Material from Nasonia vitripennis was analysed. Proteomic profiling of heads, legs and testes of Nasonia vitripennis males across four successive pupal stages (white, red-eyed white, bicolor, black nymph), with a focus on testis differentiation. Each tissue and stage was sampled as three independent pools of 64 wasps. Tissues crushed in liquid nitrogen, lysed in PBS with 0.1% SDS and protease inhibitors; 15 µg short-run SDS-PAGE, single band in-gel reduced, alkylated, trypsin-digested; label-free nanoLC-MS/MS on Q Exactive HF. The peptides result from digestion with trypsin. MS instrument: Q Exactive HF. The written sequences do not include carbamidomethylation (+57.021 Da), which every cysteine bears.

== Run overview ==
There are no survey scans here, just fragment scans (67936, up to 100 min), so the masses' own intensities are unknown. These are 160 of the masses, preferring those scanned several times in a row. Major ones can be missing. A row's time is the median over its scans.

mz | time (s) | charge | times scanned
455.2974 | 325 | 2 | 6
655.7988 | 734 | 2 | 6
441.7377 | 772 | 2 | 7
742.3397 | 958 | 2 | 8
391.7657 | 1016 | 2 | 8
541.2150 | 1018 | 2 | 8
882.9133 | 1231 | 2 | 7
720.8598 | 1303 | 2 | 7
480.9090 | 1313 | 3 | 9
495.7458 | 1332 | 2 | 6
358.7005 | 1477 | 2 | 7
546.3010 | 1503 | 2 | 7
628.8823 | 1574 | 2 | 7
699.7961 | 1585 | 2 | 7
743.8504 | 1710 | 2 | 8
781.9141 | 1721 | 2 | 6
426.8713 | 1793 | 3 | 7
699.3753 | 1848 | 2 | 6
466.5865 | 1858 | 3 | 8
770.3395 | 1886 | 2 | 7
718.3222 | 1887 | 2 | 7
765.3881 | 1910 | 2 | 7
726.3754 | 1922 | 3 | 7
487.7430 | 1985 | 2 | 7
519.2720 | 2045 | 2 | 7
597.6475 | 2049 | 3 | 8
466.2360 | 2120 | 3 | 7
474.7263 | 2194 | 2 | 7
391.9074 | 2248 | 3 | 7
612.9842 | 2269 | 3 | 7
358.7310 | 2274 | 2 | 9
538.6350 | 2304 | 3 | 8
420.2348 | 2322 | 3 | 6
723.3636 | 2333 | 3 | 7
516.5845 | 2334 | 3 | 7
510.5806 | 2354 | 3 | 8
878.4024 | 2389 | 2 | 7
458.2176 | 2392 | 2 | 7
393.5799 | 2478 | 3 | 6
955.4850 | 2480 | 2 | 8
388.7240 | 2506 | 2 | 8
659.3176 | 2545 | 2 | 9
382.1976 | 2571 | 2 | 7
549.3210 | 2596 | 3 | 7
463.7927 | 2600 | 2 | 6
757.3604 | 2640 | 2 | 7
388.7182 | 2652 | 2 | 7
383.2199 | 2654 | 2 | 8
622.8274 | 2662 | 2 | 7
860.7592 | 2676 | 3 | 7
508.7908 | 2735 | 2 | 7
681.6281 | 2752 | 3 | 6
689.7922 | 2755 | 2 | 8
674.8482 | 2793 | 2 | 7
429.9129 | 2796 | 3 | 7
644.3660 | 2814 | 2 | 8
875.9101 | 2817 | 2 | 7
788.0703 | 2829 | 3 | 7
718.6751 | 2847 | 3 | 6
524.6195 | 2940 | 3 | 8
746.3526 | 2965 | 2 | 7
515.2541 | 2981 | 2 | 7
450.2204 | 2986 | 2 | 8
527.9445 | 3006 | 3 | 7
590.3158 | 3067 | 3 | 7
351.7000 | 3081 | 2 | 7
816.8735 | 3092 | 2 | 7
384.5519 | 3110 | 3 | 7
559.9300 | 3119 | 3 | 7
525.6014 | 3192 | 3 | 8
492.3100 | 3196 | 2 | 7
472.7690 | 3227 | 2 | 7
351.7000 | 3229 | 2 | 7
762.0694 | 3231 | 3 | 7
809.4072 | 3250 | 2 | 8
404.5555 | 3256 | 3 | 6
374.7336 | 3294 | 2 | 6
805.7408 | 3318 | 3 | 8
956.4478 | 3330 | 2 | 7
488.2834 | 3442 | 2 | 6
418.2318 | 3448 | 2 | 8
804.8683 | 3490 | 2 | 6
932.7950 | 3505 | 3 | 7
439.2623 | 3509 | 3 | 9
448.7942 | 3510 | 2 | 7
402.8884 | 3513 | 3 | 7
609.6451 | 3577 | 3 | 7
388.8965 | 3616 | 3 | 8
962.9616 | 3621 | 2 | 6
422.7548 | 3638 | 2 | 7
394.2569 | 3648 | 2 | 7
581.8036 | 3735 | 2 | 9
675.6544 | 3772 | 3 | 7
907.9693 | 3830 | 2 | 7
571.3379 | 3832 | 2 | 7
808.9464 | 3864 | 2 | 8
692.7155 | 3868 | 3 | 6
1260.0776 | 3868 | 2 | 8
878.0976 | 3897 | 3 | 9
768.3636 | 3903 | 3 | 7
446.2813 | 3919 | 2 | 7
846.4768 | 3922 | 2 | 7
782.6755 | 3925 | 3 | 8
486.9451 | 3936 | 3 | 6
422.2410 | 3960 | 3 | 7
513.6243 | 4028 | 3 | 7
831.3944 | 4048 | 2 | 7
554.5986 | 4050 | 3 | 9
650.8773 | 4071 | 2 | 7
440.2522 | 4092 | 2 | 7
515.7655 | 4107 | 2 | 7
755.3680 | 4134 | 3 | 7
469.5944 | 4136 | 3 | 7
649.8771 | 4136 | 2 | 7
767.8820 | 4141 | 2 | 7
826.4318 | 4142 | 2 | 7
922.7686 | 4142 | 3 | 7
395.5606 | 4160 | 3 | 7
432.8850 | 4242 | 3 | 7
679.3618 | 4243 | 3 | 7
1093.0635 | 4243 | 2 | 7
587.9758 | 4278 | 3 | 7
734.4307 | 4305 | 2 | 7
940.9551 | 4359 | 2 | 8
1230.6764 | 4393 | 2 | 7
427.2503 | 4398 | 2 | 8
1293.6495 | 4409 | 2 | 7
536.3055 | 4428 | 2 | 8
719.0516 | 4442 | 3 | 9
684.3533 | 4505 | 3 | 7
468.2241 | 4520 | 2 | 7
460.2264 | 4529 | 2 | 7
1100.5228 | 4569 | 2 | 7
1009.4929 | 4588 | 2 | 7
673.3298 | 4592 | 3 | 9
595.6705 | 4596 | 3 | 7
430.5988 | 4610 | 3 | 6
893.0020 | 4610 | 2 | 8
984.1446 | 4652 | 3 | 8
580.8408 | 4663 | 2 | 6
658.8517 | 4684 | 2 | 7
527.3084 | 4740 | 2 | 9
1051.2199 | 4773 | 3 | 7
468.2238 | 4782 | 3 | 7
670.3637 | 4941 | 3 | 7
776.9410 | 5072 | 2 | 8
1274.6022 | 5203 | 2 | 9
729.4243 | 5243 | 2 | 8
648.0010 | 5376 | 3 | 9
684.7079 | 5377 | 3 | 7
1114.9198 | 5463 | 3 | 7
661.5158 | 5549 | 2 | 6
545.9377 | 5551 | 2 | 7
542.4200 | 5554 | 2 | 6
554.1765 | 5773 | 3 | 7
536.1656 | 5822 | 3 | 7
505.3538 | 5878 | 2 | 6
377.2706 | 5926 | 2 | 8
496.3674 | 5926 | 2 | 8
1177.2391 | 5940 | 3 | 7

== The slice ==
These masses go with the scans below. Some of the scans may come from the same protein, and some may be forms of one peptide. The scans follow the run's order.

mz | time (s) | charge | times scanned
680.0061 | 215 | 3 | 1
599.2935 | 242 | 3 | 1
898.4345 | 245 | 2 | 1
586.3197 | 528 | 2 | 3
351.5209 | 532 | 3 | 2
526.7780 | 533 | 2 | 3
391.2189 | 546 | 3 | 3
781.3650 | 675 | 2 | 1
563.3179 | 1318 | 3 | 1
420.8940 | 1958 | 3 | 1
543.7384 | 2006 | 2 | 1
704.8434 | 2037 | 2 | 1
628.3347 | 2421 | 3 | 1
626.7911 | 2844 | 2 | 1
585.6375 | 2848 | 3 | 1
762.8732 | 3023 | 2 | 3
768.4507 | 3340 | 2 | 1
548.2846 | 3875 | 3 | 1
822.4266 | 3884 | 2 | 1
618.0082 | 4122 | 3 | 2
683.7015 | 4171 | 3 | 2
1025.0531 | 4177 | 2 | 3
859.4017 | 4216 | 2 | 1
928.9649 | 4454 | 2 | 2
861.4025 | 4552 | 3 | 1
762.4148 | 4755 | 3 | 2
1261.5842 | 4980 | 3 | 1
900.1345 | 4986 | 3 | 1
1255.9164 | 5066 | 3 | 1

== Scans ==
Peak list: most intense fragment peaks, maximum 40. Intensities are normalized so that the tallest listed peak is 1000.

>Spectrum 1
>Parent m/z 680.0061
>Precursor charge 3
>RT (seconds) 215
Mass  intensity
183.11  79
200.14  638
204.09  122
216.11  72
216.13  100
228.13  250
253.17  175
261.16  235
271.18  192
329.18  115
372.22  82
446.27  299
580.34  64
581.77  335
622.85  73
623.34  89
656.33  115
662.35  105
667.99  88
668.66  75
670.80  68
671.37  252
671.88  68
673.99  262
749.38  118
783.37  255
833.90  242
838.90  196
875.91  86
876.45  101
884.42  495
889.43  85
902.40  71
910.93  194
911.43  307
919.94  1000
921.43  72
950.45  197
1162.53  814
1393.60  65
Assignment: AKATTSTSKPDSNSTDGKNK
Posterior probability: 99%
Close rivals: n/a
From: MSP domain-containing protein (100114006, A0A7M7G1Q1)
Annotation: 919.94 -> y18^2 | 1162.53 -> y11 | 200.14 -> b2 | 884.42 -> y17^2 | 581.77 -> y11^2 | 911.43 -> y18-NH3^2 | 446.27 -> y4 | 783.37 -> y15^2 | 228.13 -> b5-H2O^2 | 833.90 -> y16^2 | 261.16 -> y2 | 950.45 -> y9 | 910.93 -> y18-H2O^2 | 271.18 -> b3 | 253.17 -> b3-H2O | 749.38 -> y7 | 656.33 -> y19^3 | 662.35 -> y6 | 216.13 -> internal-SK | 875.91 -> y17-NH3^2 | 889.43 -> b18^2 | 372.22 -> b4 | 183.11 -> b2-NH3

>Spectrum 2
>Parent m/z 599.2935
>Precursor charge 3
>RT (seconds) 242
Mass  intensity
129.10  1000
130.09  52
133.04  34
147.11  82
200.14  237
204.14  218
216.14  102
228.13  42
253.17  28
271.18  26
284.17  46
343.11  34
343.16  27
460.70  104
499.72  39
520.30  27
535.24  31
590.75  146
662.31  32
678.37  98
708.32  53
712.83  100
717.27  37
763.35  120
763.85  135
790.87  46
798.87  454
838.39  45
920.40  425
Against scan 1, this peptide measures about 242.14 Da lighter. Shared peaks include scan 1's b2 and b3. Shifted by that mass, divided by the ion's charge: scan 1's y4 to 204.14 (y2 here), y9 to 708.32 (y7 here), y11 to 920.40 (y9 here), y11^2 to 460.70 (y9^2 here), y15^2 to 662.31 (y13^2 here).
Assignment: AKATTSTSKPDSNSTDGK
Posterior probability: 90%
Close rivals: n/a
From: MSP domain-containing protein (100114006, A0A7M7G1Q1)
Annotation: 129.10 -> y1-H2O | 798.87 -> y16^2 | 920.40 -> y9 | 200.14 -> b2 | 204.14 -> y2 | 763.85 -> y15^2 isotope | 763.35 -> y15^2 | 460.70 -> y9^2 | 216.14 -> internal-SK | 712.83 -> y14^2 | 147.11 -> y1 | 708.32 -> y7 | 130.09 -> y1-NH3 | 228.13 -> b5-H2O^2 | 662.31 -> y13^2 | 253.17 -> b3-H2O | 271.18 -> b3

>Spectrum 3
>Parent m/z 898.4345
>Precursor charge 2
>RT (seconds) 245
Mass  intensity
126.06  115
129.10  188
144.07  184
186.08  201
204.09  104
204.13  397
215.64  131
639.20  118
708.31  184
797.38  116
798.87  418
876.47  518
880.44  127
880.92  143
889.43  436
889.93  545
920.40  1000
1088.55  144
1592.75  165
Same neutral mass as scan 2, in a different charge state and at about the same time. Recurring here: that scan's y2, y7, y9 and y16^2.
Assignment: AKATTSTSKPDSNSTDGK
Posterior probability: 60%
Close rivals: something else (prob. 40%)
From: MSP domain-containing protein (100114006, A0A7M7G1Q1), if the peptide is right
Annotation: 920.40 -> y9 | 889.93 -> parent-NH3^2 | 876.47 -> b9 | 889.43 -> parent-H2O^2 | 798.87 -> y16^2 | 204.13 -> y2 | 129.10 -> y1-H2O | 708.31 -> y7 | 1592.75 -> b16 | 1088.55 -> b11

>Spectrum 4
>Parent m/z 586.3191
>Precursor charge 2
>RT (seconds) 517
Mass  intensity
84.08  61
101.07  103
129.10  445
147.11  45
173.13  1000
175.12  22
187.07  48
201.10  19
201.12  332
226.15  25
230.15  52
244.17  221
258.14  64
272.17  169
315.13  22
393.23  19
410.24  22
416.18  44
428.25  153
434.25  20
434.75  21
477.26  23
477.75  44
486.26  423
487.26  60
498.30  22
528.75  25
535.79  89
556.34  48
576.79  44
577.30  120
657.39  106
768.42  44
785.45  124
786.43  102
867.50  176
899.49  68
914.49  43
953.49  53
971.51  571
Assignment: TVGEQTKPSPK
Posterior probability: 99%
Close rivals: n/a
From: MSP domain-containing protein (100114006, A0A7M7G1Q1)
Annotation: 173.13 -> a2 | 971.51 -> y9 | 129.10 -> y1-H2O | 486.26 -> y9^2 | 201.12 -> b2 | 244.17 -> y2 | 428.25 -> y4 | 785.45 -> y7 | 657.39 -> y6 | 101.07 -> imm. Q | 535.79 -> y10^2 | 258.14 -> b3 | 84.08 -> imm. K-NH3 | 230.15 -> a3 | 556.34 -> y5 | 187.07 -> internal-GE | 147.11 -> y1 | 416.18 -> internal-GEQT | 768.42 -> y7-NH3 | 914.49 -> y8 | 226.15 -> y2-H2O | 477.26 -> y9-H2O^2 | 315.13 -> internal-GEQ | 410.24 -> y4-H2O | 393.23 -> y7^2

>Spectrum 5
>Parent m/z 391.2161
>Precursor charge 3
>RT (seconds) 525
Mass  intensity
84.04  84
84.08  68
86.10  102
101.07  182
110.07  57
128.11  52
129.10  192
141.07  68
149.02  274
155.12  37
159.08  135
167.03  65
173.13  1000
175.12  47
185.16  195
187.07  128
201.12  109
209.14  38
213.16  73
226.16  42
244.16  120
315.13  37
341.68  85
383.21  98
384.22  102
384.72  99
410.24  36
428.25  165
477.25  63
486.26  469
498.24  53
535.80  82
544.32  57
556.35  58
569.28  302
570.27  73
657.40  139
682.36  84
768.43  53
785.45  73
The same neutral mass as scan 4, in a different charge state and at about the same time. The peaks in common include that scan's b2, y2, y4, y5, y6, y7, y9^2 and y10^2.
Assignment: TVGEQTKPSPK
Posterior probability: 99%
Close rivals: n/a
From: MSP domain-containing protein (100114006, A0A7M7G1Q1)
Annotation: 173.13 -> a2 | 486.26 -> y9^2 | 129.10 -> y1-H2O | 101.07 -> imm. Q | 428.25 -> y4 | 657.40 -> y6 | 159.08 -> internal-GE-CO | 187.07 -> internal-GE | 244.16 -> y2 | 201.12 -> b2 | 384.22 -> y7-H2O^2 | 384.72 -> y7-NH3^2 | 84.04 -> imm. E-H2O | 535.80 -> y10^2 | 785.45 -> y7 | 84.08 -> imm. K-NH3 | 477.25 -> y9-H2O^2 | 556.35 -> y5 | 768.43 -> y7-NH3 | 226.16 -> y2-H2O | 315.13 -> internal-GEQ | 410.24 -> y4-H2O

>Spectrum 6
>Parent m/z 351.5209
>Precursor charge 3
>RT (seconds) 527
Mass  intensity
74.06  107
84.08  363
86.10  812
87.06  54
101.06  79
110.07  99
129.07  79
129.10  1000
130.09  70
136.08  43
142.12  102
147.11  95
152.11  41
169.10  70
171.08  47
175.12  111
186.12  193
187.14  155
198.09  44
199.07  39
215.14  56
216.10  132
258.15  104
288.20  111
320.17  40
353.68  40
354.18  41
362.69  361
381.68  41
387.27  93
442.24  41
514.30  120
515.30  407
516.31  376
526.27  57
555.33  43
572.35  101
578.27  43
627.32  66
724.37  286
Assignment: LTNPTNHQK
Posterior probability: 99%
Close rivals: n/a
From: MSP domain-containing protein (100114006, A0A7M7G1Q1)
Annotation: 129.10 -> y1-H2O | 86.10 -> imm. L/I | 84.08 -> imm. K-NH3 | 362.69 -> y6^2 | 724.37 -> y6 | 187.14 -> a2 | 74.06 -> y1^2 | 110.07 -> imm. H | 147.11 -> y1 | 130.09 -> y1-NH3 | 627.32 -> y5 | 526.27 -> y4 | 215.14 -> b2 | 87.06 -> imm. N | 578.27 -> internal-PTNHQ | 354.18 -> y6-NH3^2 | 353.68 -> y6-H2O^2

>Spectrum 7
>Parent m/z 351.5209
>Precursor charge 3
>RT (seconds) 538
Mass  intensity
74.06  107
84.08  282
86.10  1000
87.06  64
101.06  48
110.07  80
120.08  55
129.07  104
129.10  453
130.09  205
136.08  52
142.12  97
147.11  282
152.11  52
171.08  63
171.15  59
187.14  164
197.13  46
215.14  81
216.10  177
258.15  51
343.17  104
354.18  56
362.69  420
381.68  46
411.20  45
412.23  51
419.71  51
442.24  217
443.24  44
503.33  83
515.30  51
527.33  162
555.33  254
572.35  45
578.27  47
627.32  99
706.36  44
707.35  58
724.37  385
Same precursor as scan 6 and at about the same time. Recurring here: scan 6's b2, y1, y1^2, y5, y6 and y6^2.
Assignment: LTNPTNHQK
Posterior probability: 99%
Close rivals: n/a
From: MSP domain-containing protein (100114006, A0A7M7G1Q1)
Annotation: 86.10 -> imm. L/I | 129.10 -> y1-H2O | 362.69 -> y6^2 | 724.37 -> y6 | 84.08 -> imm. K-NH3 | 147.11 -> y1 | 130.09 -> y1-NH3 | 216.10 -> internal-TN | 187.14 -> a2 | 74.06 -> y1^2 | 627.32 -> y5 | 215.14 -> b2 | 110.07 -> imm. H | 87.06 -> imm. N | 707.35 -> y6-NH3 | 354.18 -> y6-NH3^2 | 412.23 -> y3 | 419.71 -> y7^2 | 258.15 -> y2-NH3 | 578.27 -> internal-PTNHQ | 197.13 -> b2-H2O | 411.20 -> y7-NH3^2 | 706.36 -> y6-H2O

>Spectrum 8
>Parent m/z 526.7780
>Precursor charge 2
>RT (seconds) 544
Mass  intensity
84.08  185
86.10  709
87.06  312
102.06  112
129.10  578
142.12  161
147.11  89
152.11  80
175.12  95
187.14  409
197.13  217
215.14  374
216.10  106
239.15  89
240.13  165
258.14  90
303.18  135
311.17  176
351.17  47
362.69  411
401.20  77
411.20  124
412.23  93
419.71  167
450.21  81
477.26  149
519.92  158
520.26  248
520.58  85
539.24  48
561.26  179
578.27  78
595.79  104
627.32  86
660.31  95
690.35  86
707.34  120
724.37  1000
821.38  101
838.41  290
Same neutral mass as scan 6, in a different charge state and at about the same time. Recurring here: that scan's b2, y1, y5, y6 and y6^2.
Assignment: LTNPTNHQK
Posterior probability: 99%
Close rivals: n/a
From: MSP domain-containing protein (100114006, A0A7M7G1Q1)
Annotation: 724.37 -> y6 | 86.10 -> imm. L/I | 129.10 -> y1-H2O | 362.69 -> y6^2 | 187.14 -> a2 | 215.14 -> b2 | 87.06 -> imm. N | 838.41 -> y7 | 197.13 -> b2-H2O | 84.08 -> imm. K-NH3 | 311.17 -> b3-H2O | 419.71 -> y7^2 | 411.20 -> y7-NH3^2 | 707.34 -> y6-NH3 | 216.10 -> internal-TN | 821.38 -> y7-NH3 | 412.23 -> y3 | 258.14 -> y2-NH3 | 147.11 -> y1 | 627.32 -> y5 | 450.21 -> internal-PTNH | 578.27 -> internal-PTNHQ

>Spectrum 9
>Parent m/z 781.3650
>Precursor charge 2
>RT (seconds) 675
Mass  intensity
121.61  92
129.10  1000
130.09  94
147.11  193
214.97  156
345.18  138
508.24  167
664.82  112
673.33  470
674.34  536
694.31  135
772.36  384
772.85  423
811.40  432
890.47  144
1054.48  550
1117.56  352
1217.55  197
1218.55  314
Assignment: TDKYNEHGEGNGLK
Posterior probability: 90%
Close rivals: n/a
From: PPM-type phosphatase domain-containing protein (100123349, A0A7M7LMM6)
Annotation: 129.10 -> y1-H2O | 1054.48 -> y10 | 674.34 -> y7 | 673.33 -> y12^2 | 811.40 -> y8 | 772.85 -> parent-NH3^2 | 772.36 -> parent-H2O^2 | 1217.55 -> y11 | 147.11 -> y1 | 508.24 -> b4 | 345.18 -> b3 | 664.82 -> y12-NH3^2 | 130.09 -> y1-NH3

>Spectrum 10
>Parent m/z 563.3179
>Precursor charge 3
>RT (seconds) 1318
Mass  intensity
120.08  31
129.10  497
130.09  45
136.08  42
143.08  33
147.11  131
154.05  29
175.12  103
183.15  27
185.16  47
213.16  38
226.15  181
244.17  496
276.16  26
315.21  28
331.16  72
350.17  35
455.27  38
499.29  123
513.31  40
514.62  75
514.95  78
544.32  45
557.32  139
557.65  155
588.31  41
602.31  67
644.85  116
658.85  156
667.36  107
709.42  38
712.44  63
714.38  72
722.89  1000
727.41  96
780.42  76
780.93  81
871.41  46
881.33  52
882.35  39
Assignment: RYCVRPNSGLIKPK
Posterior probability: 85%
Close rivals: something else (prob. 15%)
From: MSP domain-containing protein (100114006, A0A7M7G1Q1)
Annotation: 722.89 -> b12^2 | 129.10 -> y1-H2O | 244.17 -> y2 | 226.15 -> y2-H2O | 658.85 -> b11^2 | 557.65 -> parent-NH3^3 | 557.32 -> parent-H2O^3 | 147.11 -> y1 | 714.38 -> b12-NH3^2 | 602.31 -> b10^2 | 130.09 -> y1-NH3 | 136.08 -> imm. Y

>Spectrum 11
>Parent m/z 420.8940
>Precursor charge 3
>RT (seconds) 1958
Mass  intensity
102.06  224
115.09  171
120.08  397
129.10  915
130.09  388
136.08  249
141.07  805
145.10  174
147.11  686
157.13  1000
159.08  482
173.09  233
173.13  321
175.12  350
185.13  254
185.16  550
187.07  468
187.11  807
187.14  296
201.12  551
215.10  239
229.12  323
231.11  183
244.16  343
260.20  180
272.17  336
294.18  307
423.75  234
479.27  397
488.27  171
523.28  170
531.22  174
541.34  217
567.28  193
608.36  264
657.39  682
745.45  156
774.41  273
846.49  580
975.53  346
Assignment: ADVETDEKLLK
Posterior probability: 99%
Close rivals: n/a
From: MSP domain-containing protein (100114006, A0A7M7G1Q1)
Annotation: 129.10 -> y1-H2O | 147.11 -> y1 | 846.49 -> y7 | 159.08 -> a2 | 187.07 -> b2 | 479.27 -> y8-H2O^2 | 130.09 -> y1-NH3 | 975.53 -> y8 | 187.14 -> y3^2 | 423.75 -> y7^2 | 102.06 -> imm. E | 260.20 -> y2 | 488.27 -> y8^2 | 745.45 -> y6

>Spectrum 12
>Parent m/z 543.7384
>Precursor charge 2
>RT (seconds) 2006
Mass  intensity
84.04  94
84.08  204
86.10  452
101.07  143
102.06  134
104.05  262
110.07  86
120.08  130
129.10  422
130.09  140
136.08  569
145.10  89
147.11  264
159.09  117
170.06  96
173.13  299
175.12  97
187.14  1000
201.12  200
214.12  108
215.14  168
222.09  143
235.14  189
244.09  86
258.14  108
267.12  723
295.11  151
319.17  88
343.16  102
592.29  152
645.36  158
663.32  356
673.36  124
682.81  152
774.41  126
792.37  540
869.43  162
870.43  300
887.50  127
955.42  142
Assignment: MYEACLSGR
Posterior probability: 99%
Close rivals: n/a
From: Glycogen [starch] synthase (A0A7M7R231)
Annotation: 267.12 -> a2 | 136.08 -> imm. Y | 792.37 -> y7 | 86.10 -> imm. L/I | 663.32 -> y6 | 104.05 -> imm. M | 592.29 -> y5 | 295.11 -> b2 | 955.42 -> y8 | 102.06 -> imm. E | 258.14 -> internal-LSG | 175.12 -> y1 | 84.04 -> imm. E-H2O | 319.17 -> y3

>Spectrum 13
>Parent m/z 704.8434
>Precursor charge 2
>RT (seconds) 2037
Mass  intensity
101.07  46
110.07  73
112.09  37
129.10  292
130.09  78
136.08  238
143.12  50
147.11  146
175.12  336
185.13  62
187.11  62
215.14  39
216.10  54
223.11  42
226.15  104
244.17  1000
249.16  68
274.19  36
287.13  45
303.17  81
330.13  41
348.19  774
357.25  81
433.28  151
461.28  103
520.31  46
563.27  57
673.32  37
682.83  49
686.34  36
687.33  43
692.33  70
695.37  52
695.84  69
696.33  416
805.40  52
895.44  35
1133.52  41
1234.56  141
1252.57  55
Assignment: RCNLFNTVNDR
Posterior probability: 60%
Close rivals: something else (prob. 40%)
From: Glycogen [starch] synthase (A0A7M7R231), if the peptide is right
Annotation: 696.33 -> parent-NH3^2 | 175.12 -> y1 | 1234.56 -> b10 | 695.84 -> parent-H2O^2 | 1252.57 -> y10 | 112.09 -> imm. R-NH3 | 673.32 -> b5-H2O

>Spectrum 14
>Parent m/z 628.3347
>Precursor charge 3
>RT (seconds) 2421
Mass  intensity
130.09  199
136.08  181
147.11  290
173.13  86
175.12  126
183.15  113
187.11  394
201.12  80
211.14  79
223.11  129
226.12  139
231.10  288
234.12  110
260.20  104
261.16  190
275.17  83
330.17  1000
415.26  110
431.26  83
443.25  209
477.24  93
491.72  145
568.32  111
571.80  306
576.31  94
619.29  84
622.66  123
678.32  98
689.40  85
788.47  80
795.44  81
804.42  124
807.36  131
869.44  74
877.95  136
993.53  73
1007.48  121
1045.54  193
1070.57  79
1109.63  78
Assignment: KFSALHEFQNLHAVNK
Posterior probability: 99%
Close rivals: n/a
From: Glycogen [starch] synthase (A0A7M7R231)
Annotation: 147.11 -> y1 | 130.09 -> y1-NH3 | 261.16 -> y2 | 877.95 -> y15^2 | 804.42 -> y14^2 | 622.66 -> parent-NH3^3 | 568.32 -> y5 | 431.26 -> y4 | 795.44 -> y7 | 1070.57 -> y9 | 869.44 -> y15-NH3^2

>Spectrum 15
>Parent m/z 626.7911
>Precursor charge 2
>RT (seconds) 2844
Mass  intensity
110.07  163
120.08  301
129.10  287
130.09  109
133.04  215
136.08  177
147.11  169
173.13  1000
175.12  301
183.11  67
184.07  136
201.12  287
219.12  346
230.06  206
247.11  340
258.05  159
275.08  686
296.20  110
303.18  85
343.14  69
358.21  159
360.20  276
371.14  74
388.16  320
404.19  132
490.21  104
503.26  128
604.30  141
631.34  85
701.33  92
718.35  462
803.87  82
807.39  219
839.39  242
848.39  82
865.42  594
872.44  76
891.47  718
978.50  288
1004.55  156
Assignment: CNLFNTVNDR
Posterior probability: 99%
Close rivals: n/a
From: Glycogen [starch] synthase (A0A7M7R231)
Annotation: 173.13 -> internal-TV-CO | 275.08 -> b2 | 865.42 -> y7 | 718.35 -> y6 | 388.16 -> b3 | 175.12 -> y1 | 120.08 -> imm. F | 978.50 -> y8 | 201.12 -> internal-TV | 133.04 -> a1 | 258.05 -> b2-NH3 | 604.30 -> y5 | 404.19 -> y3 | 503.26 -> y4 | 701.33 -> y6-NH3 | 848.39 -> y7-NH3 | 371.14 -> b3-NH3 | 183.11 -> internal-TV-H2O

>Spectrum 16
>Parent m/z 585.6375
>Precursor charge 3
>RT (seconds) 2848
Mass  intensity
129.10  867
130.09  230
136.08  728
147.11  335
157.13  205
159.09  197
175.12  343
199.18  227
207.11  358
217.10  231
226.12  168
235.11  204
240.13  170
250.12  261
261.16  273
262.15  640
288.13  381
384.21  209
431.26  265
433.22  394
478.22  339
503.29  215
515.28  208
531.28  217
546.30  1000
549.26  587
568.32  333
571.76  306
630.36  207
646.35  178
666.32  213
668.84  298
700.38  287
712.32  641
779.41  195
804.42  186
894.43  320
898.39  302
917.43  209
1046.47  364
Relative to scan 14, this peptide measures about 128.09 Da lighter. Shared peaks include scan 14's y1, y2, y4, y5 and y14^2.
Assignment: FSALHEFQNLHAVNK
Posterior probability: 99%
Close rivals: n/a
From: Glycogen [starch] synthase (A0A7M7R231)
Annotation: 129.10 -> y1-H2O | 288.13 -> b3-H2O | 207.11 -> a2 | 147.11 -> y1 | 568.32 -> y5 | 668.84 -> y11^2 | 261.16 -> y2 | 431.26 -> y4 | 217.10 -> b2-H2O | 130.09 -> y1-NH3 | 235.11 -> b2 | 804.42 -> y14^2
Probably co-isolated: RFEIPGCGEYATDSR (3+), giving 175.12 -> y1 | 262.15 -> y2 | 433.22 -> b3 | 478.22 -> y4 | 546.30 -> b4 | 549.26 -> y5 | 700.38 -> b6 | 712.32 -> y6 | 898.39 -> y8 | 917.43 -> b8 | 1046.47 -> b9

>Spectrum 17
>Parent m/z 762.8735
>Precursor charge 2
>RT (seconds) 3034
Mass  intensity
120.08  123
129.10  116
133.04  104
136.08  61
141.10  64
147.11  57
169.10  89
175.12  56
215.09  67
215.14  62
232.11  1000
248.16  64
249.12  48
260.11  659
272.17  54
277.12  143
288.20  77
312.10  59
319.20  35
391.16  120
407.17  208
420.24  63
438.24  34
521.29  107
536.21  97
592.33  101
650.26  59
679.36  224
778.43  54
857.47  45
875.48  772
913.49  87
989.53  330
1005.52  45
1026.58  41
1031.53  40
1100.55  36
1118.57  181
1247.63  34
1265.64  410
Assignment: CVFENPVSATTATK
Posterior probability: 99%
Close rivals: n/a
From: MSP domain-containing protein (100114006, A0A7M7G1Q1)
Annotation: 232.11 -> a2 | 875.48 -> y9 | 260.11 -> b2 | 1265.64 -> y12 | 989.53 -> y10 | 679.36 -> y7 | 407.17 -> b3 | 1118.57 -> y11 | 277.12 -> internal-FE | 120.08 -> imm. F | 391.16 -> internal-FEN | 129.10 -> y1-H2O | 521.29 -> y5 | 133.04 -> a1 | 592.33 -> y6 | 536.21 -> b4 | 248.16 -> y2 | 420.24 -> y4 | 650.26 -> b5 | 147.11 -> y1 | 778.43 -> y8 | 249.12 -> internal-FE-CO | 857.47 -> y9-H2O | 1100.55 -> y11-H2O | 319.20 -> y3 | 438.24 -> y9^2 | 1247.63 -> y12-H2O

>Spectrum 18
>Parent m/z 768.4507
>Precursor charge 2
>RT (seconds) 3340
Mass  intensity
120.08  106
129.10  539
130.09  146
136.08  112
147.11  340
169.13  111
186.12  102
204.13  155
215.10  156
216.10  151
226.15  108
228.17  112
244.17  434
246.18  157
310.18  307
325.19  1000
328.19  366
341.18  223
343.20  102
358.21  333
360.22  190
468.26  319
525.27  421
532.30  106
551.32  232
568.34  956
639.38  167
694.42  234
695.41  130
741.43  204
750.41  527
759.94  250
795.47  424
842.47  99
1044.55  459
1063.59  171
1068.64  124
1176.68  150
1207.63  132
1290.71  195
Assignment: RVPDIITPNGLNVK
Posterior probability: 99%
Close rivals: n/a
From: Glycogen [starch] synthase (A0A7M7R231)
Annotation: 129.10 -> y1-H2O | 795.47 -> b7 | 147.11 -> y1 | 468.26 -> b4 | 759.94 -> parent-NH3^2 | 694.42 -> b6 | 741.43 -> y7 | 1290.71 -> b12 | 360.22 -> y3 | 1063.59 -> b10 | 246.18 -> y2 | 1176.68 -> b11 | 130.09 -> y1-NH3 | 1068.64 -> y10 | 228.17 -> y2-H2O | 532.30 -> b10^2 | 343.20 -> y3-NH3 | 842.47 -> y8

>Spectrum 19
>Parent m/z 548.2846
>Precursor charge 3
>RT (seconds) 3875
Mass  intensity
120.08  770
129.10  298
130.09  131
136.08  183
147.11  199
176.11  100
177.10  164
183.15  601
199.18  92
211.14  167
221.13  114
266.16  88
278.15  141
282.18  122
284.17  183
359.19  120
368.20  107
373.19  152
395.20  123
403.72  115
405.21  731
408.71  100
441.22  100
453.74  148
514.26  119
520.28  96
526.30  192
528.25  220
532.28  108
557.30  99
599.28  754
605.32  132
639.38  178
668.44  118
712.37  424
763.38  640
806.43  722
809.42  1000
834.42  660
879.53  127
Assignment: FRGPFTGAPIASYMK
Posterior probability: 99%
Close rivals: n/a
From: MSP domain-containing protein (100114006, A0A7M7G1Q1)
Annotation: 809.42 -> y7 | 120.08 -> imm. F | 599.28 -> y5 | 405.21 -> y7^2 | 806.43 -> a8 | 834.42 -> b8 | 763.38 -> b7 | 183.15 -> internal-PI-CO | 712.37 -> y6 | 129.10 -> y1-H2O | 528.25 -> y4 | 147.11 -> y1 | 136.08 -> imm. Y | 211.14 -> internal-PI | 373.19 -> b7-H2O^2 | 278.15 -> y2 | 605.32 -> b5 | 130.09 -> y1-NH3 | 282.18 -> internal-API | 532.28 -> internal-PIASY | 408.71 -> b8-H2O^2 | 441.22 -> y3

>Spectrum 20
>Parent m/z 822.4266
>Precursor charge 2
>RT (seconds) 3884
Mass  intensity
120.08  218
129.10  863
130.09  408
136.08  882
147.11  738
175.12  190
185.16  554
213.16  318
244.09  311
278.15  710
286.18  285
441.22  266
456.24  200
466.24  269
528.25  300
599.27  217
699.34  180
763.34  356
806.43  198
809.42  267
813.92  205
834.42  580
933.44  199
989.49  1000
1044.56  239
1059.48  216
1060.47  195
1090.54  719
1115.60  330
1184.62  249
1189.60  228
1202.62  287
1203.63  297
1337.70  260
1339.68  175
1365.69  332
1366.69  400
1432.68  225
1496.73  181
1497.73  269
Assignment: FRGPFTGAPIASYMK as its M+1 isotope
Posterior probability: 99%
Close rivals: n/a
From: MSP domain-containing protein (100114006, A0A7M7G1Q1)
Annotation: 136.08 -> imm. Y | 129.10 -> y1-H2O | 147.11 -> y1 | 278.15 -> y2 | 834.42 -> b8 | 130.09 -> y1-NH3 | 1366.69 -> b13 isotope | 1365.69 -> b13 | 1115.60 -> b11 | 528.25 -> y4 | 1203.63 -> b12 isotope | 1202.62 -> b12 | 1497.73 -> b14 isotope | 466.24 -> b9^2 | 809.42 -> y7 | 441.22 -> y3 | 1337.70 -> a13 | 1184.62 -> b12-H2O | 1044.56 -> b10 | 120.08 -> imm. F | 806.43 -> a8 | 1496.73 -> b14

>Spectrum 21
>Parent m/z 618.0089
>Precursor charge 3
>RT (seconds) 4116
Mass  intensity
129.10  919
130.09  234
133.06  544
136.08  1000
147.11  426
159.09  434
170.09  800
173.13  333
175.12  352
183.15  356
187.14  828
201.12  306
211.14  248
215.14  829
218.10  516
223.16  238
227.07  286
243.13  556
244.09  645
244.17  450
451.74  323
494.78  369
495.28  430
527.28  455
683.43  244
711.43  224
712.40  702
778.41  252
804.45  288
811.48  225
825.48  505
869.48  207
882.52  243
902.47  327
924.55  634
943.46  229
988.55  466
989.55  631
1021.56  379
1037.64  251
Assignment: HIDVATVFTTHATLLGR
Posterior probability: 60%
Close rivals: IPYEIGRNISQKTGFK as its M+1 isotope (prob. 15%); something else (prob. 25%)
The evidence is split between these peptides.
From: Glycogen [starch] synthase (A0A7M7R231), if the peptide is right
Annotation (best match): 175.12 -> y1 | 223.16 -> a2

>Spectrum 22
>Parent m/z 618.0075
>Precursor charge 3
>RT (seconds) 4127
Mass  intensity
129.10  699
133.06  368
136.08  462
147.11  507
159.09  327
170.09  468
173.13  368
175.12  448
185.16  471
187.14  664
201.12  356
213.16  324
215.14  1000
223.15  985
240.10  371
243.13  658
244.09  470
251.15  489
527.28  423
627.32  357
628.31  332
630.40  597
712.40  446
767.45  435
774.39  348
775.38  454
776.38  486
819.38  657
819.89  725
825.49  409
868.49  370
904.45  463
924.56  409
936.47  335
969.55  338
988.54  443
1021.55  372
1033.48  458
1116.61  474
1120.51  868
Assignment: HIDVATVFTTHATLLGR
Posterior probability: 90%
Close rivals: n/a
From: Glycogen [starch] synthase (A0A7M7R231)
Annotation: 223.15 -> a2 | 630.40 -> y6 | 251.15 -> b2 | 1116.61 -> y10 | 175.12 -> y1 | 767.45 -> y7 | 868.49 -> y8 | 969.55 -> y9

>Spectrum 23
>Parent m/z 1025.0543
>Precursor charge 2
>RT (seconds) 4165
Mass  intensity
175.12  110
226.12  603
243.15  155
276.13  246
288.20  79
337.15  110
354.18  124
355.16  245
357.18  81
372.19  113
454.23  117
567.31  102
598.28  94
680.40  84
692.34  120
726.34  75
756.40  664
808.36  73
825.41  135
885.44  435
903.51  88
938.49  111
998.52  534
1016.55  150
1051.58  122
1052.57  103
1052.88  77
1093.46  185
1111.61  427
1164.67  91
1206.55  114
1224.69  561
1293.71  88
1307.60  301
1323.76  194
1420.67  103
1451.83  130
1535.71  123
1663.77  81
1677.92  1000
Assignment: [+42.0106]-SNKPEQVLIIEPQNELR
Posterior probability: 99%
Close rivals: n/a
From: MSP domain-containing protein (100114006, A0A7M7G1Q1)
Annotation: 1677.92 -> y14 | 756.40 -> y6 | 226.12 -> internal-PQ | 1224.69 -> y10 | 998.52 -> y8 | 885.44 -> y7 | 1111.61 -> y9 | 355.16 -> b3-NH3 | 1323.76 -> y11 | 243.15 -> internal-NK | 1016.55 -> parent-NH3^2 | 825.41 -> b7 | 1451.83 -> y12 | 354.18 -> b3-H2O | 1051.58 -> b9 | 454.23 -> internal-PEQV | 372.19 -> b3 | 938.49 -> b8 | 175.12 -> y1 | 567.31 -> internal-PEQVL | 598.28 -> b5 | 1164.67 -> b10 | 903.51 -> y15^2 | 1293.71 -> b11 | 680.40 -> internal-PEQVLI | 357.18 -> internal-EQV | 288.20 -> y2 | 726.34 -> b6

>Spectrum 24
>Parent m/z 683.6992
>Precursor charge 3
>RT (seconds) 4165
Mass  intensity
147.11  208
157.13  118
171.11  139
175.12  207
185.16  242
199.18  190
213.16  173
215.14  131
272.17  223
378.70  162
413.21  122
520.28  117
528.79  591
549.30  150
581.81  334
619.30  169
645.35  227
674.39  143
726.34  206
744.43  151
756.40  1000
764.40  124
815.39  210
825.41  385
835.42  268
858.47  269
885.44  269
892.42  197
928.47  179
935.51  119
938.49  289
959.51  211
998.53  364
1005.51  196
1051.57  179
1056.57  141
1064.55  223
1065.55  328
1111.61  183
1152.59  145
Same neutral mass as scan 23, at another charge and at about the same time. Recurring here: that scan's b7, b8, b9, y1, y6, y7, y8 and y9.
Assignment: [+42.0106]-SNKPEQVLIIEPQNELR
Posterior probability: 90%
Close rivals: n/a
From: MSP domain-containing protein (100114006, A0A7M7G1Q1)
Annotation: 756.40 -> y6 | 825.41 -> b7 | 998.53 -> y8 | 938.49 -> b8 | 885.44 -> y7 | 175.12 -> y1 | 726.34 -> b6 | 1111.61 -> y9 | 1051.57 -> b9 | 378.70 -> y6^2 | 413.21 -> b7^2

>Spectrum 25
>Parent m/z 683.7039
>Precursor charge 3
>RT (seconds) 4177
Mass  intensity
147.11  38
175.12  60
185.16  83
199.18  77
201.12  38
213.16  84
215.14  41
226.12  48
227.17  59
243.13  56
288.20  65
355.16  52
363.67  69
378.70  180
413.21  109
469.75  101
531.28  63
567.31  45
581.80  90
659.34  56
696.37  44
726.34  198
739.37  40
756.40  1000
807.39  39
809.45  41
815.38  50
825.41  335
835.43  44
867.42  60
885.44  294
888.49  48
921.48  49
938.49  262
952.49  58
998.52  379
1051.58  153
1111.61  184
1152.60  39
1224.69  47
Same neutral mass as scan 23, in a different charge state and at about the same time. Recurring here: that scan's b9, y1, y2, y6, y7, y8, y9 and y10.
Assignment: [+42.0106]-SNKPEQVLIIEPQNELR
Posterior probability: 99%
Close rivals: n/a
From: MSP domain-containing protein (100114006, A0A7M7G1Q1)
Annotation: 756.40 -> y6 | 998.52 -> y8 | 825.41 -> b7 | 885.44 -> y7 | 938.49 -> b8 | 726.34 -> b6 | 1111.61 -> y9 | 378.70 -> y6^2 | 1051.58 -> b9 | 413.21 -> b7^2 | 469.75 -> b8^2 | 213.16 -> internal-VL | 185.16 -> internal-VL-CO | 199.18 -> internal-LI-CO | 363.67 -> b6^2 | 288.20 -> y2 | 531.28 -> y4 | 867.42 -> y7-H2O | 175.12 -> y1 | 227.17 -> internal-LI | 659.34 -> y5 | 243.13 -> internal-IE | 355.16 -> b3-NH3 | 226.12 -> b4-H2O^2 | 1224.69 -> y10 | 567.31 -> internal-PEQVL | 215.14 -> internal-IE-CO | 739.37 -> y6-NH3 | 807.39 -> b7-H2O

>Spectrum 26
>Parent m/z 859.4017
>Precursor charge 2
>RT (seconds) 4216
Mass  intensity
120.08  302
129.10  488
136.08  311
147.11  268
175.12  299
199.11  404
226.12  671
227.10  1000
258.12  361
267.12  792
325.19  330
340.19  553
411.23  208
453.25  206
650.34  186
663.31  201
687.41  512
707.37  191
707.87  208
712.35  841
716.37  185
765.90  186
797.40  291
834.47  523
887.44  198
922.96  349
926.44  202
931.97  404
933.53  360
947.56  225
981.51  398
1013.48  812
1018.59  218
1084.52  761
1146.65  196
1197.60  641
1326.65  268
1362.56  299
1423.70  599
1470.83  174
Assignment: MYPELASEFTESSVK
Posterior probability: 99%
Close rivals: n/a
From: Glycogen [starch] synthase (A0A7M7R231)
Annotation: 227.10 -> internal-PE | 712.35 -> y13^2 | 1013.48 -> y9 | 267.12 -> a2 | 1084.52 -> y10 | 1197.60 -> y11 | 1423.70 -> y13 | 340.19 -> internal-PEL | 129.10 -> y1-H2O | 199.11 -> internal-PE-CO | 136.08 -> imm. Y | 120.08 -> imm. F | 797.40 -> y7 | 147.11 -> y1 | 1326.65 -> y12 | 411.23 -> internal-PELA | 926.44 -> y8 | 650.34 -> y6

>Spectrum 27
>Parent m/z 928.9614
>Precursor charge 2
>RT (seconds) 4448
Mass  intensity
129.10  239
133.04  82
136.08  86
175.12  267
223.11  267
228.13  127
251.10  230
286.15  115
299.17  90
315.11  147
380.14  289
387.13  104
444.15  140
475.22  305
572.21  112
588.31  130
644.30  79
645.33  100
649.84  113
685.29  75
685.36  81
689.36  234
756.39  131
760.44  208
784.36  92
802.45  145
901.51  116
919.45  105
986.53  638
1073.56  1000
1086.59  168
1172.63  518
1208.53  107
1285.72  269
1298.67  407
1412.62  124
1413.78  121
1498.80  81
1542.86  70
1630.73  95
Assignment: GPCEQLVSPEPEIFVR
Posterior probability: 99%
Close rivals: n/a
From: PPM-type phosphatase domain-containing protein (100123349, A0A7M7LMM6)
Annotation: 1073.56 -> y9 | 986.53 -> y8 | 1172.63 -> y10 | 1285.72 -> y11 | 175.12 -> y1 | 760.44 -> y6 | 315.11 -> b3 | 444.15 -> b4 | 1413.78 -> y12 | 572.21 -> b5 | 387.13 -> internal-PCE | 784.36 -> b7 | 133.04 -> imm. C(cam) | 685.29 -> b6

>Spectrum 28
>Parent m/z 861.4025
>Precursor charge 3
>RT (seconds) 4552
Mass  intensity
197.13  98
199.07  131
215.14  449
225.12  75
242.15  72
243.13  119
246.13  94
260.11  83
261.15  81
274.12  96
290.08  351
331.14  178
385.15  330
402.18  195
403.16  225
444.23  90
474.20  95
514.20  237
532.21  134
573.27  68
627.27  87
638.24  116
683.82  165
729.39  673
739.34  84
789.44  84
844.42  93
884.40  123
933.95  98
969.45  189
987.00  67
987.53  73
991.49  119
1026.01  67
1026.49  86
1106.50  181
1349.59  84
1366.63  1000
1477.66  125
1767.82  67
Assignment: EICEIAVCLQPYDFDPNEKNK
Posterior probability: 99%
Close rivals: n/a
From: MSP domain-containing protein (100114006, A0A7M7G1Q1)
Annotation: 1366.63 -> y11 | 729.39 -> y6 | 215.14 -> a2 | 290.08 -> internal-CE | 385.15 -> b3-H2O | 514.20 -> b4-H2O | 403.16 -> b3 | 402.18 -> internal-CLQ | 969.45 -> y16^2 | 1106.50 -> y9 | 331.14 -> internal-AVC | 683.82 -> y11^2 | 532.21 -> b4 | 1477.66 -> y12-NH3 | 884.40 -> y14^2 | 243.13 -> b2 | 991.49 -> y8 | 638.24 -> internal-PYDFD | 933.95 -> y15^2 | 274.12 -> internal-IC | 474.20 -> internal-CEIA | 246.13 -> internal-IC-CO | 844.42 -> y7 | 444.23 -> internal-IAVC | 627.27 -> b5-H2O | 739.34 -> y12-NH3^2 | 1349.59 -> y11-NH3 | 260.11 -> internal-VC | 261.15 -> y2 | 225.12 -> b2-H2O | 242.15 -> internal-LQ | 1767.82 -> y14 | 1026.01 -> y17^2

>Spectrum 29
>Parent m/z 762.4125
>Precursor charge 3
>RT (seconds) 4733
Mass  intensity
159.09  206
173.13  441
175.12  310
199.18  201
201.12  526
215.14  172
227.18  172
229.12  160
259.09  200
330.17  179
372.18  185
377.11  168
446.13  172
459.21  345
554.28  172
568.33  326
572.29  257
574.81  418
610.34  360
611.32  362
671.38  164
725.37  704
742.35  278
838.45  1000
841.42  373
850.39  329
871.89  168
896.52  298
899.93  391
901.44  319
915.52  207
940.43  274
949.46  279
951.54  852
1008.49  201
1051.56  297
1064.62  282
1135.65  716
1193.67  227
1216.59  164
Assignment: DNM[+15.9949]SIVLITFPAAPKPNIEAK
Posterior probability: 60%
Close rivals: something else (prob. 40%)
From: PPM-type phosphatase domain-containing protein (100123349, A0A7M7LMM6), if the peptide is right
Annotation: 1135.65 -> y11 | 201.12 -> y2-NH3 | 568.33 -> y11^2 | 896.52 -> y8 | 330.17 -> y3-NH3 | 446.13 -> b4-H2O | 377.11 -> b3 | 671.38 -> y6

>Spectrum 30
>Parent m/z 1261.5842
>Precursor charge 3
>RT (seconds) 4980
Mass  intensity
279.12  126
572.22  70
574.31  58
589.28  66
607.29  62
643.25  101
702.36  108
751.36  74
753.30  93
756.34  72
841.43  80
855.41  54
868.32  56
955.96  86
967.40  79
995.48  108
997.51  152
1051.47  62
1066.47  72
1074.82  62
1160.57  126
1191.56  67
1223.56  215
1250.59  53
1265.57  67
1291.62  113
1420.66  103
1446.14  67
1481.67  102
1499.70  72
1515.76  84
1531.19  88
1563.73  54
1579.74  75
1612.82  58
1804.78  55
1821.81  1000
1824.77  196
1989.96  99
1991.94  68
Assignment: FMVQTIVASNEDPDEDPAEIWKDVNADQLM[+15.9949]DTK as its M+2 isotope
Posterior probability: 90%
Close rivals: n/a
From: MSP domain-containing protein (100114006, A0A7M7G1Q1)
Annotation: 1223.56 -> y21^2 | 279.12 -> b2 | 702.36 -> b6-H2O | 995.48 -> y17^2 | 1481.67 -> y26^2 | 1989.96 -> y17 | 1531.19 -> y27^2 | 1579.74 -> y13 | 751.36 -> y6 | 1446.14 -> y25^2 | 1191.56 -> y21-CH4SO^2 | 1265.57 -> y11 | 589.28 -> b5-H2O | 607.29 -> b5 | 1051.47 -> y9

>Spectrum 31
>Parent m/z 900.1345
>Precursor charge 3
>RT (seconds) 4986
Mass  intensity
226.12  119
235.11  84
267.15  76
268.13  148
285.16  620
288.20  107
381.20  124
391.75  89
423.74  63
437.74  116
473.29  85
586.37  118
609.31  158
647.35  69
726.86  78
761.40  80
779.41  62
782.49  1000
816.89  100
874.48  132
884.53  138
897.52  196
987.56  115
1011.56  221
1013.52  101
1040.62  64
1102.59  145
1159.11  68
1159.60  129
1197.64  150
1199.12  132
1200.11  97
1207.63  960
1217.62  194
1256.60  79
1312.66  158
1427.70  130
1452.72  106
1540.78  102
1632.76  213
Assignment: NGLPPITTHNIIDDWNDPVLNAIR
Posterior probability: 99%
Close rivals: n/a
From: Glycogen [starch] synthase (A0A7M7R231)
Annotation: 782.49 -> y7 | 1207.63 -> y21^2 | 285.16 -> b3 | 1011.56 -> y9 | 897.52 -> y8 | 1312.66 -> y11 | 1197.64 -> y10 | 268.13 -> b3-NH3 | 1199.12 -> y21-NH3^2 | 1427.70 -> y12 | 586.37 -> y5 | 288.20 -> y2 | 1540.78 -> y13 | 391.75 -> y7^2 | 473.29 -> y4 | 267.15 -> b3-H2O | 647.35 -> internal-PPITTH | 1159.11 -> y20^2

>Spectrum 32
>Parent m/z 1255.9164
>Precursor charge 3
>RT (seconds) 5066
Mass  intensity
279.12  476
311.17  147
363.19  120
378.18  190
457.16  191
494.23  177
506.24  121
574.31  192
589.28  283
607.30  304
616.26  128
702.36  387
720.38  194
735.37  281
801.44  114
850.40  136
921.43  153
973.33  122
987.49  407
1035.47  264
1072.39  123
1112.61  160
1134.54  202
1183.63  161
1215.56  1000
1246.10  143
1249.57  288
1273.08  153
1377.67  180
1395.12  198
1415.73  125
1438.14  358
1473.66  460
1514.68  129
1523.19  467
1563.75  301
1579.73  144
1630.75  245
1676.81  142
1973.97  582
Assignment: FMVQTIVASNEDPDEDPAEIWKDVNADQLMDTK as its M+1 isotope
Posterior probability: 99%
Close rivals: n/a
From: MSP domain-containing protein (100114006, A0A7M7G1Q1)
Annotation: 1215.56 -> y21^2 | 1973.97 -> y17 | 279.12 -> b2 | 1523.19 -> y27^2 | 1473.66 -> y26^2 | 987.49 -> y17^2 | 702.36 -> b6-H2O | 1438.14 -> y25^2 | 607.30 -> b5 | 1563.75 -> y13 | 1249.57 -> y11 | 589.28 -> b5-H2O | 735.37 -> y6 | 1035.47 -> y9 | 1134.54 -> y10 | 720.38 -> b6 | 457.16 -> internal-EDPD | 378.18 -> b3 | 1377.67 -> y12 | 494.23 -> y4 | 921.43 -> y8 | 1273.08 -> y22^2 | 1579.73 -> b28^2 | 1676.81 -> y14 | 850.40 -> y7 | 1514.68 -> y27-NH3^2 | 506.24 -> b4 | 363.19 -> y3 | 801.44 -> b7-H2O

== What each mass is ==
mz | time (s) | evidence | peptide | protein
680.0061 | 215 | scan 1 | AKATTSTSKPDSNSTDGKNK | MSP domain-containing protein (A0A7M7G1Q1)
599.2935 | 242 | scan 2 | AKATTSTSKPDSNSTDGK | MSP domain-containing protein (A0A7M7G1Q1)
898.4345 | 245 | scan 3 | AKATTSTSKPDSNSTDGK (uncertain) | MSP domain-containing protein (A0A7M7G1Q1), if the peptide is right
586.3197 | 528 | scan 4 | TVGEQTKPSPK | MSP domain-containing protein (A0A7M7G1Q1)
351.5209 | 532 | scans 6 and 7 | LTNPTNHQK | MSP domain-containing protein (A0A7M7G1Q1)
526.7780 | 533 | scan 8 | LTNPTNHQK | MSP domain-containing protein (A0A7M7G1Q1)
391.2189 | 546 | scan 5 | TVGEQTKPSPK | MSP domain-containing protein (A0A7M7G1Q1)
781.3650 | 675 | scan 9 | TDKYNEHGEGNGLK | PPM-type phosphatase domain-containing protein (A0A7M7LMM6)
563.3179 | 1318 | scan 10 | RYCVRPNSGLIKPK | MSP domain-containing protein (A0A7M7G1Q1)
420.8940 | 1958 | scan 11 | ADVETDEKLLK | MSP domain-containing protein (A0A7M7G1Q1)
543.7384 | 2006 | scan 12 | MYEACLSGR | Glycogen [starch] synthase (A0A7M7R231)
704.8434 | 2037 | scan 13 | RCNLFNTVNDR (uncertain) | Glycogen [starch] synthase (A0A7M7R231), if the peptide is right
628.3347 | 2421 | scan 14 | KFSALHEFQNLHAVNK | Glycogen [starch] synthase (A0A7M7R231)
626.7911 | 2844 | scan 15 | CNLFNTVNDR | Glycogen [starch] synthase (A0A7M7R231)
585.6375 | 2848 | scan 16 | FSALHEFQNLHAVNK | Glycogen [starch] synthase (A0A7M7R231)
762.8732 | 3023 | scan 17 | CVFENPVSATTATK | MSP domain-containing protein (A0A7M7G1Q1)
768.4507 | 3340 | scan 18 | RVPDIITPNGLNVK | Glycogen [starch] synthase (A0A7M7R231)
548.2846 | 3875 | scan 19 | FRGPFTGAPIASYMK | MSP domain-containing protein (A0A7M7G1Q1)
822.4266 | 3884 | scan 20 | FRGPFTGAPIASYMK as its M+1 isotope | MSP domain-containing protein (A0A7M7G1Q1)
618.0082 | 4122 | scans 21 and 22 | HIDVATVFTTHATLLGR | Glycogen [starch] synthase (A0A7M7R231)
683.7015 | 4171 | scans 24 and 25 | [+42.0106]-SNKPEQVLIIEPQNELR | MSP domain-containing protein (A0A7M7G1Q1)
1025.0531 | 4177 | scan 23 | [+42.0106]-SNKPEQVLIIEPQNELR | MSP domain-containing protein (A0A7M7G1Q1)
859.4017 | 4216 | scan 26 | MYPELASEFTESSVK | Glycogen [starch] synthase (A0A7M7R231)
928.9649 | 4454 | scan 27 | GPCEQLVSPEPEIFVR | PPM-type phosphatase domain-containing protein (A0A7M7LMM6)
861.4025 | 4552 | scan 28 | EICEIAVCLQPYDFDPNEKNK | MSP domain-containing protein (A0A7M7G1Q1)
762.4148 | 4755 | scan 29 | DNM[+15.9949]SIVLITFPAAPKPNIEAK (uncertain) | PPM-type phosphatase domain-containing protein (A0A7M7LMM6), if the peptide is right
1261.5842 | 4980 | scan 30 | FMVQTIVASNEDPDEDPAEIWKDVNADQLM[+15.9949]DTK as its M+2 isotope | MSP domain-containing protein (A0A7M7G1Q1)
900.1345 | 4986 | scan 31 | NGLPPITTHNIIDDWNDPVLNAIR | Glycogen [starch] synthase (A0A7M7R231)
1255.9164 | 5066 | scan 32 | FMVQTIVASNEDPDEDPAEIWKDVNADQLMDTK as its M+1 isotope | MSP domain-containing protein (A0A7M7G1Q1)

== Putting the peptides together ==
- Scans 1, 2, 4, 5, 6, 7, 8, 10, 11, 17, 19, 20, 23, 24, 25, 28, 30 and 32: 11 peptides of MSP domain-containing protein (100114006, A0A7M7G1Q1). These scans cover residues 2-42, 54-88, 91-123 and 126-181 of its 260 residues. Scan 3 may belong here too.
- Scans 9 and 27: 2 peptides of PPM-type phosphatase domain-containing protein (100123349, A0A7M7LMM6). These scans cover residues 10-23 and 202-217 of its 377 residues. Scan 29 may belong here too.
- Scans 12, 14, 15, 16, 18, 22, 26 and 31: 8 peptides of Glycogen [starch] synthase (A0A7M7R231). These scans cover residues 206-222, 283-312, 415-423, 449-472, 474-483 and 627-641 of its 691 residues. Scans 13 and 21 may belong here too.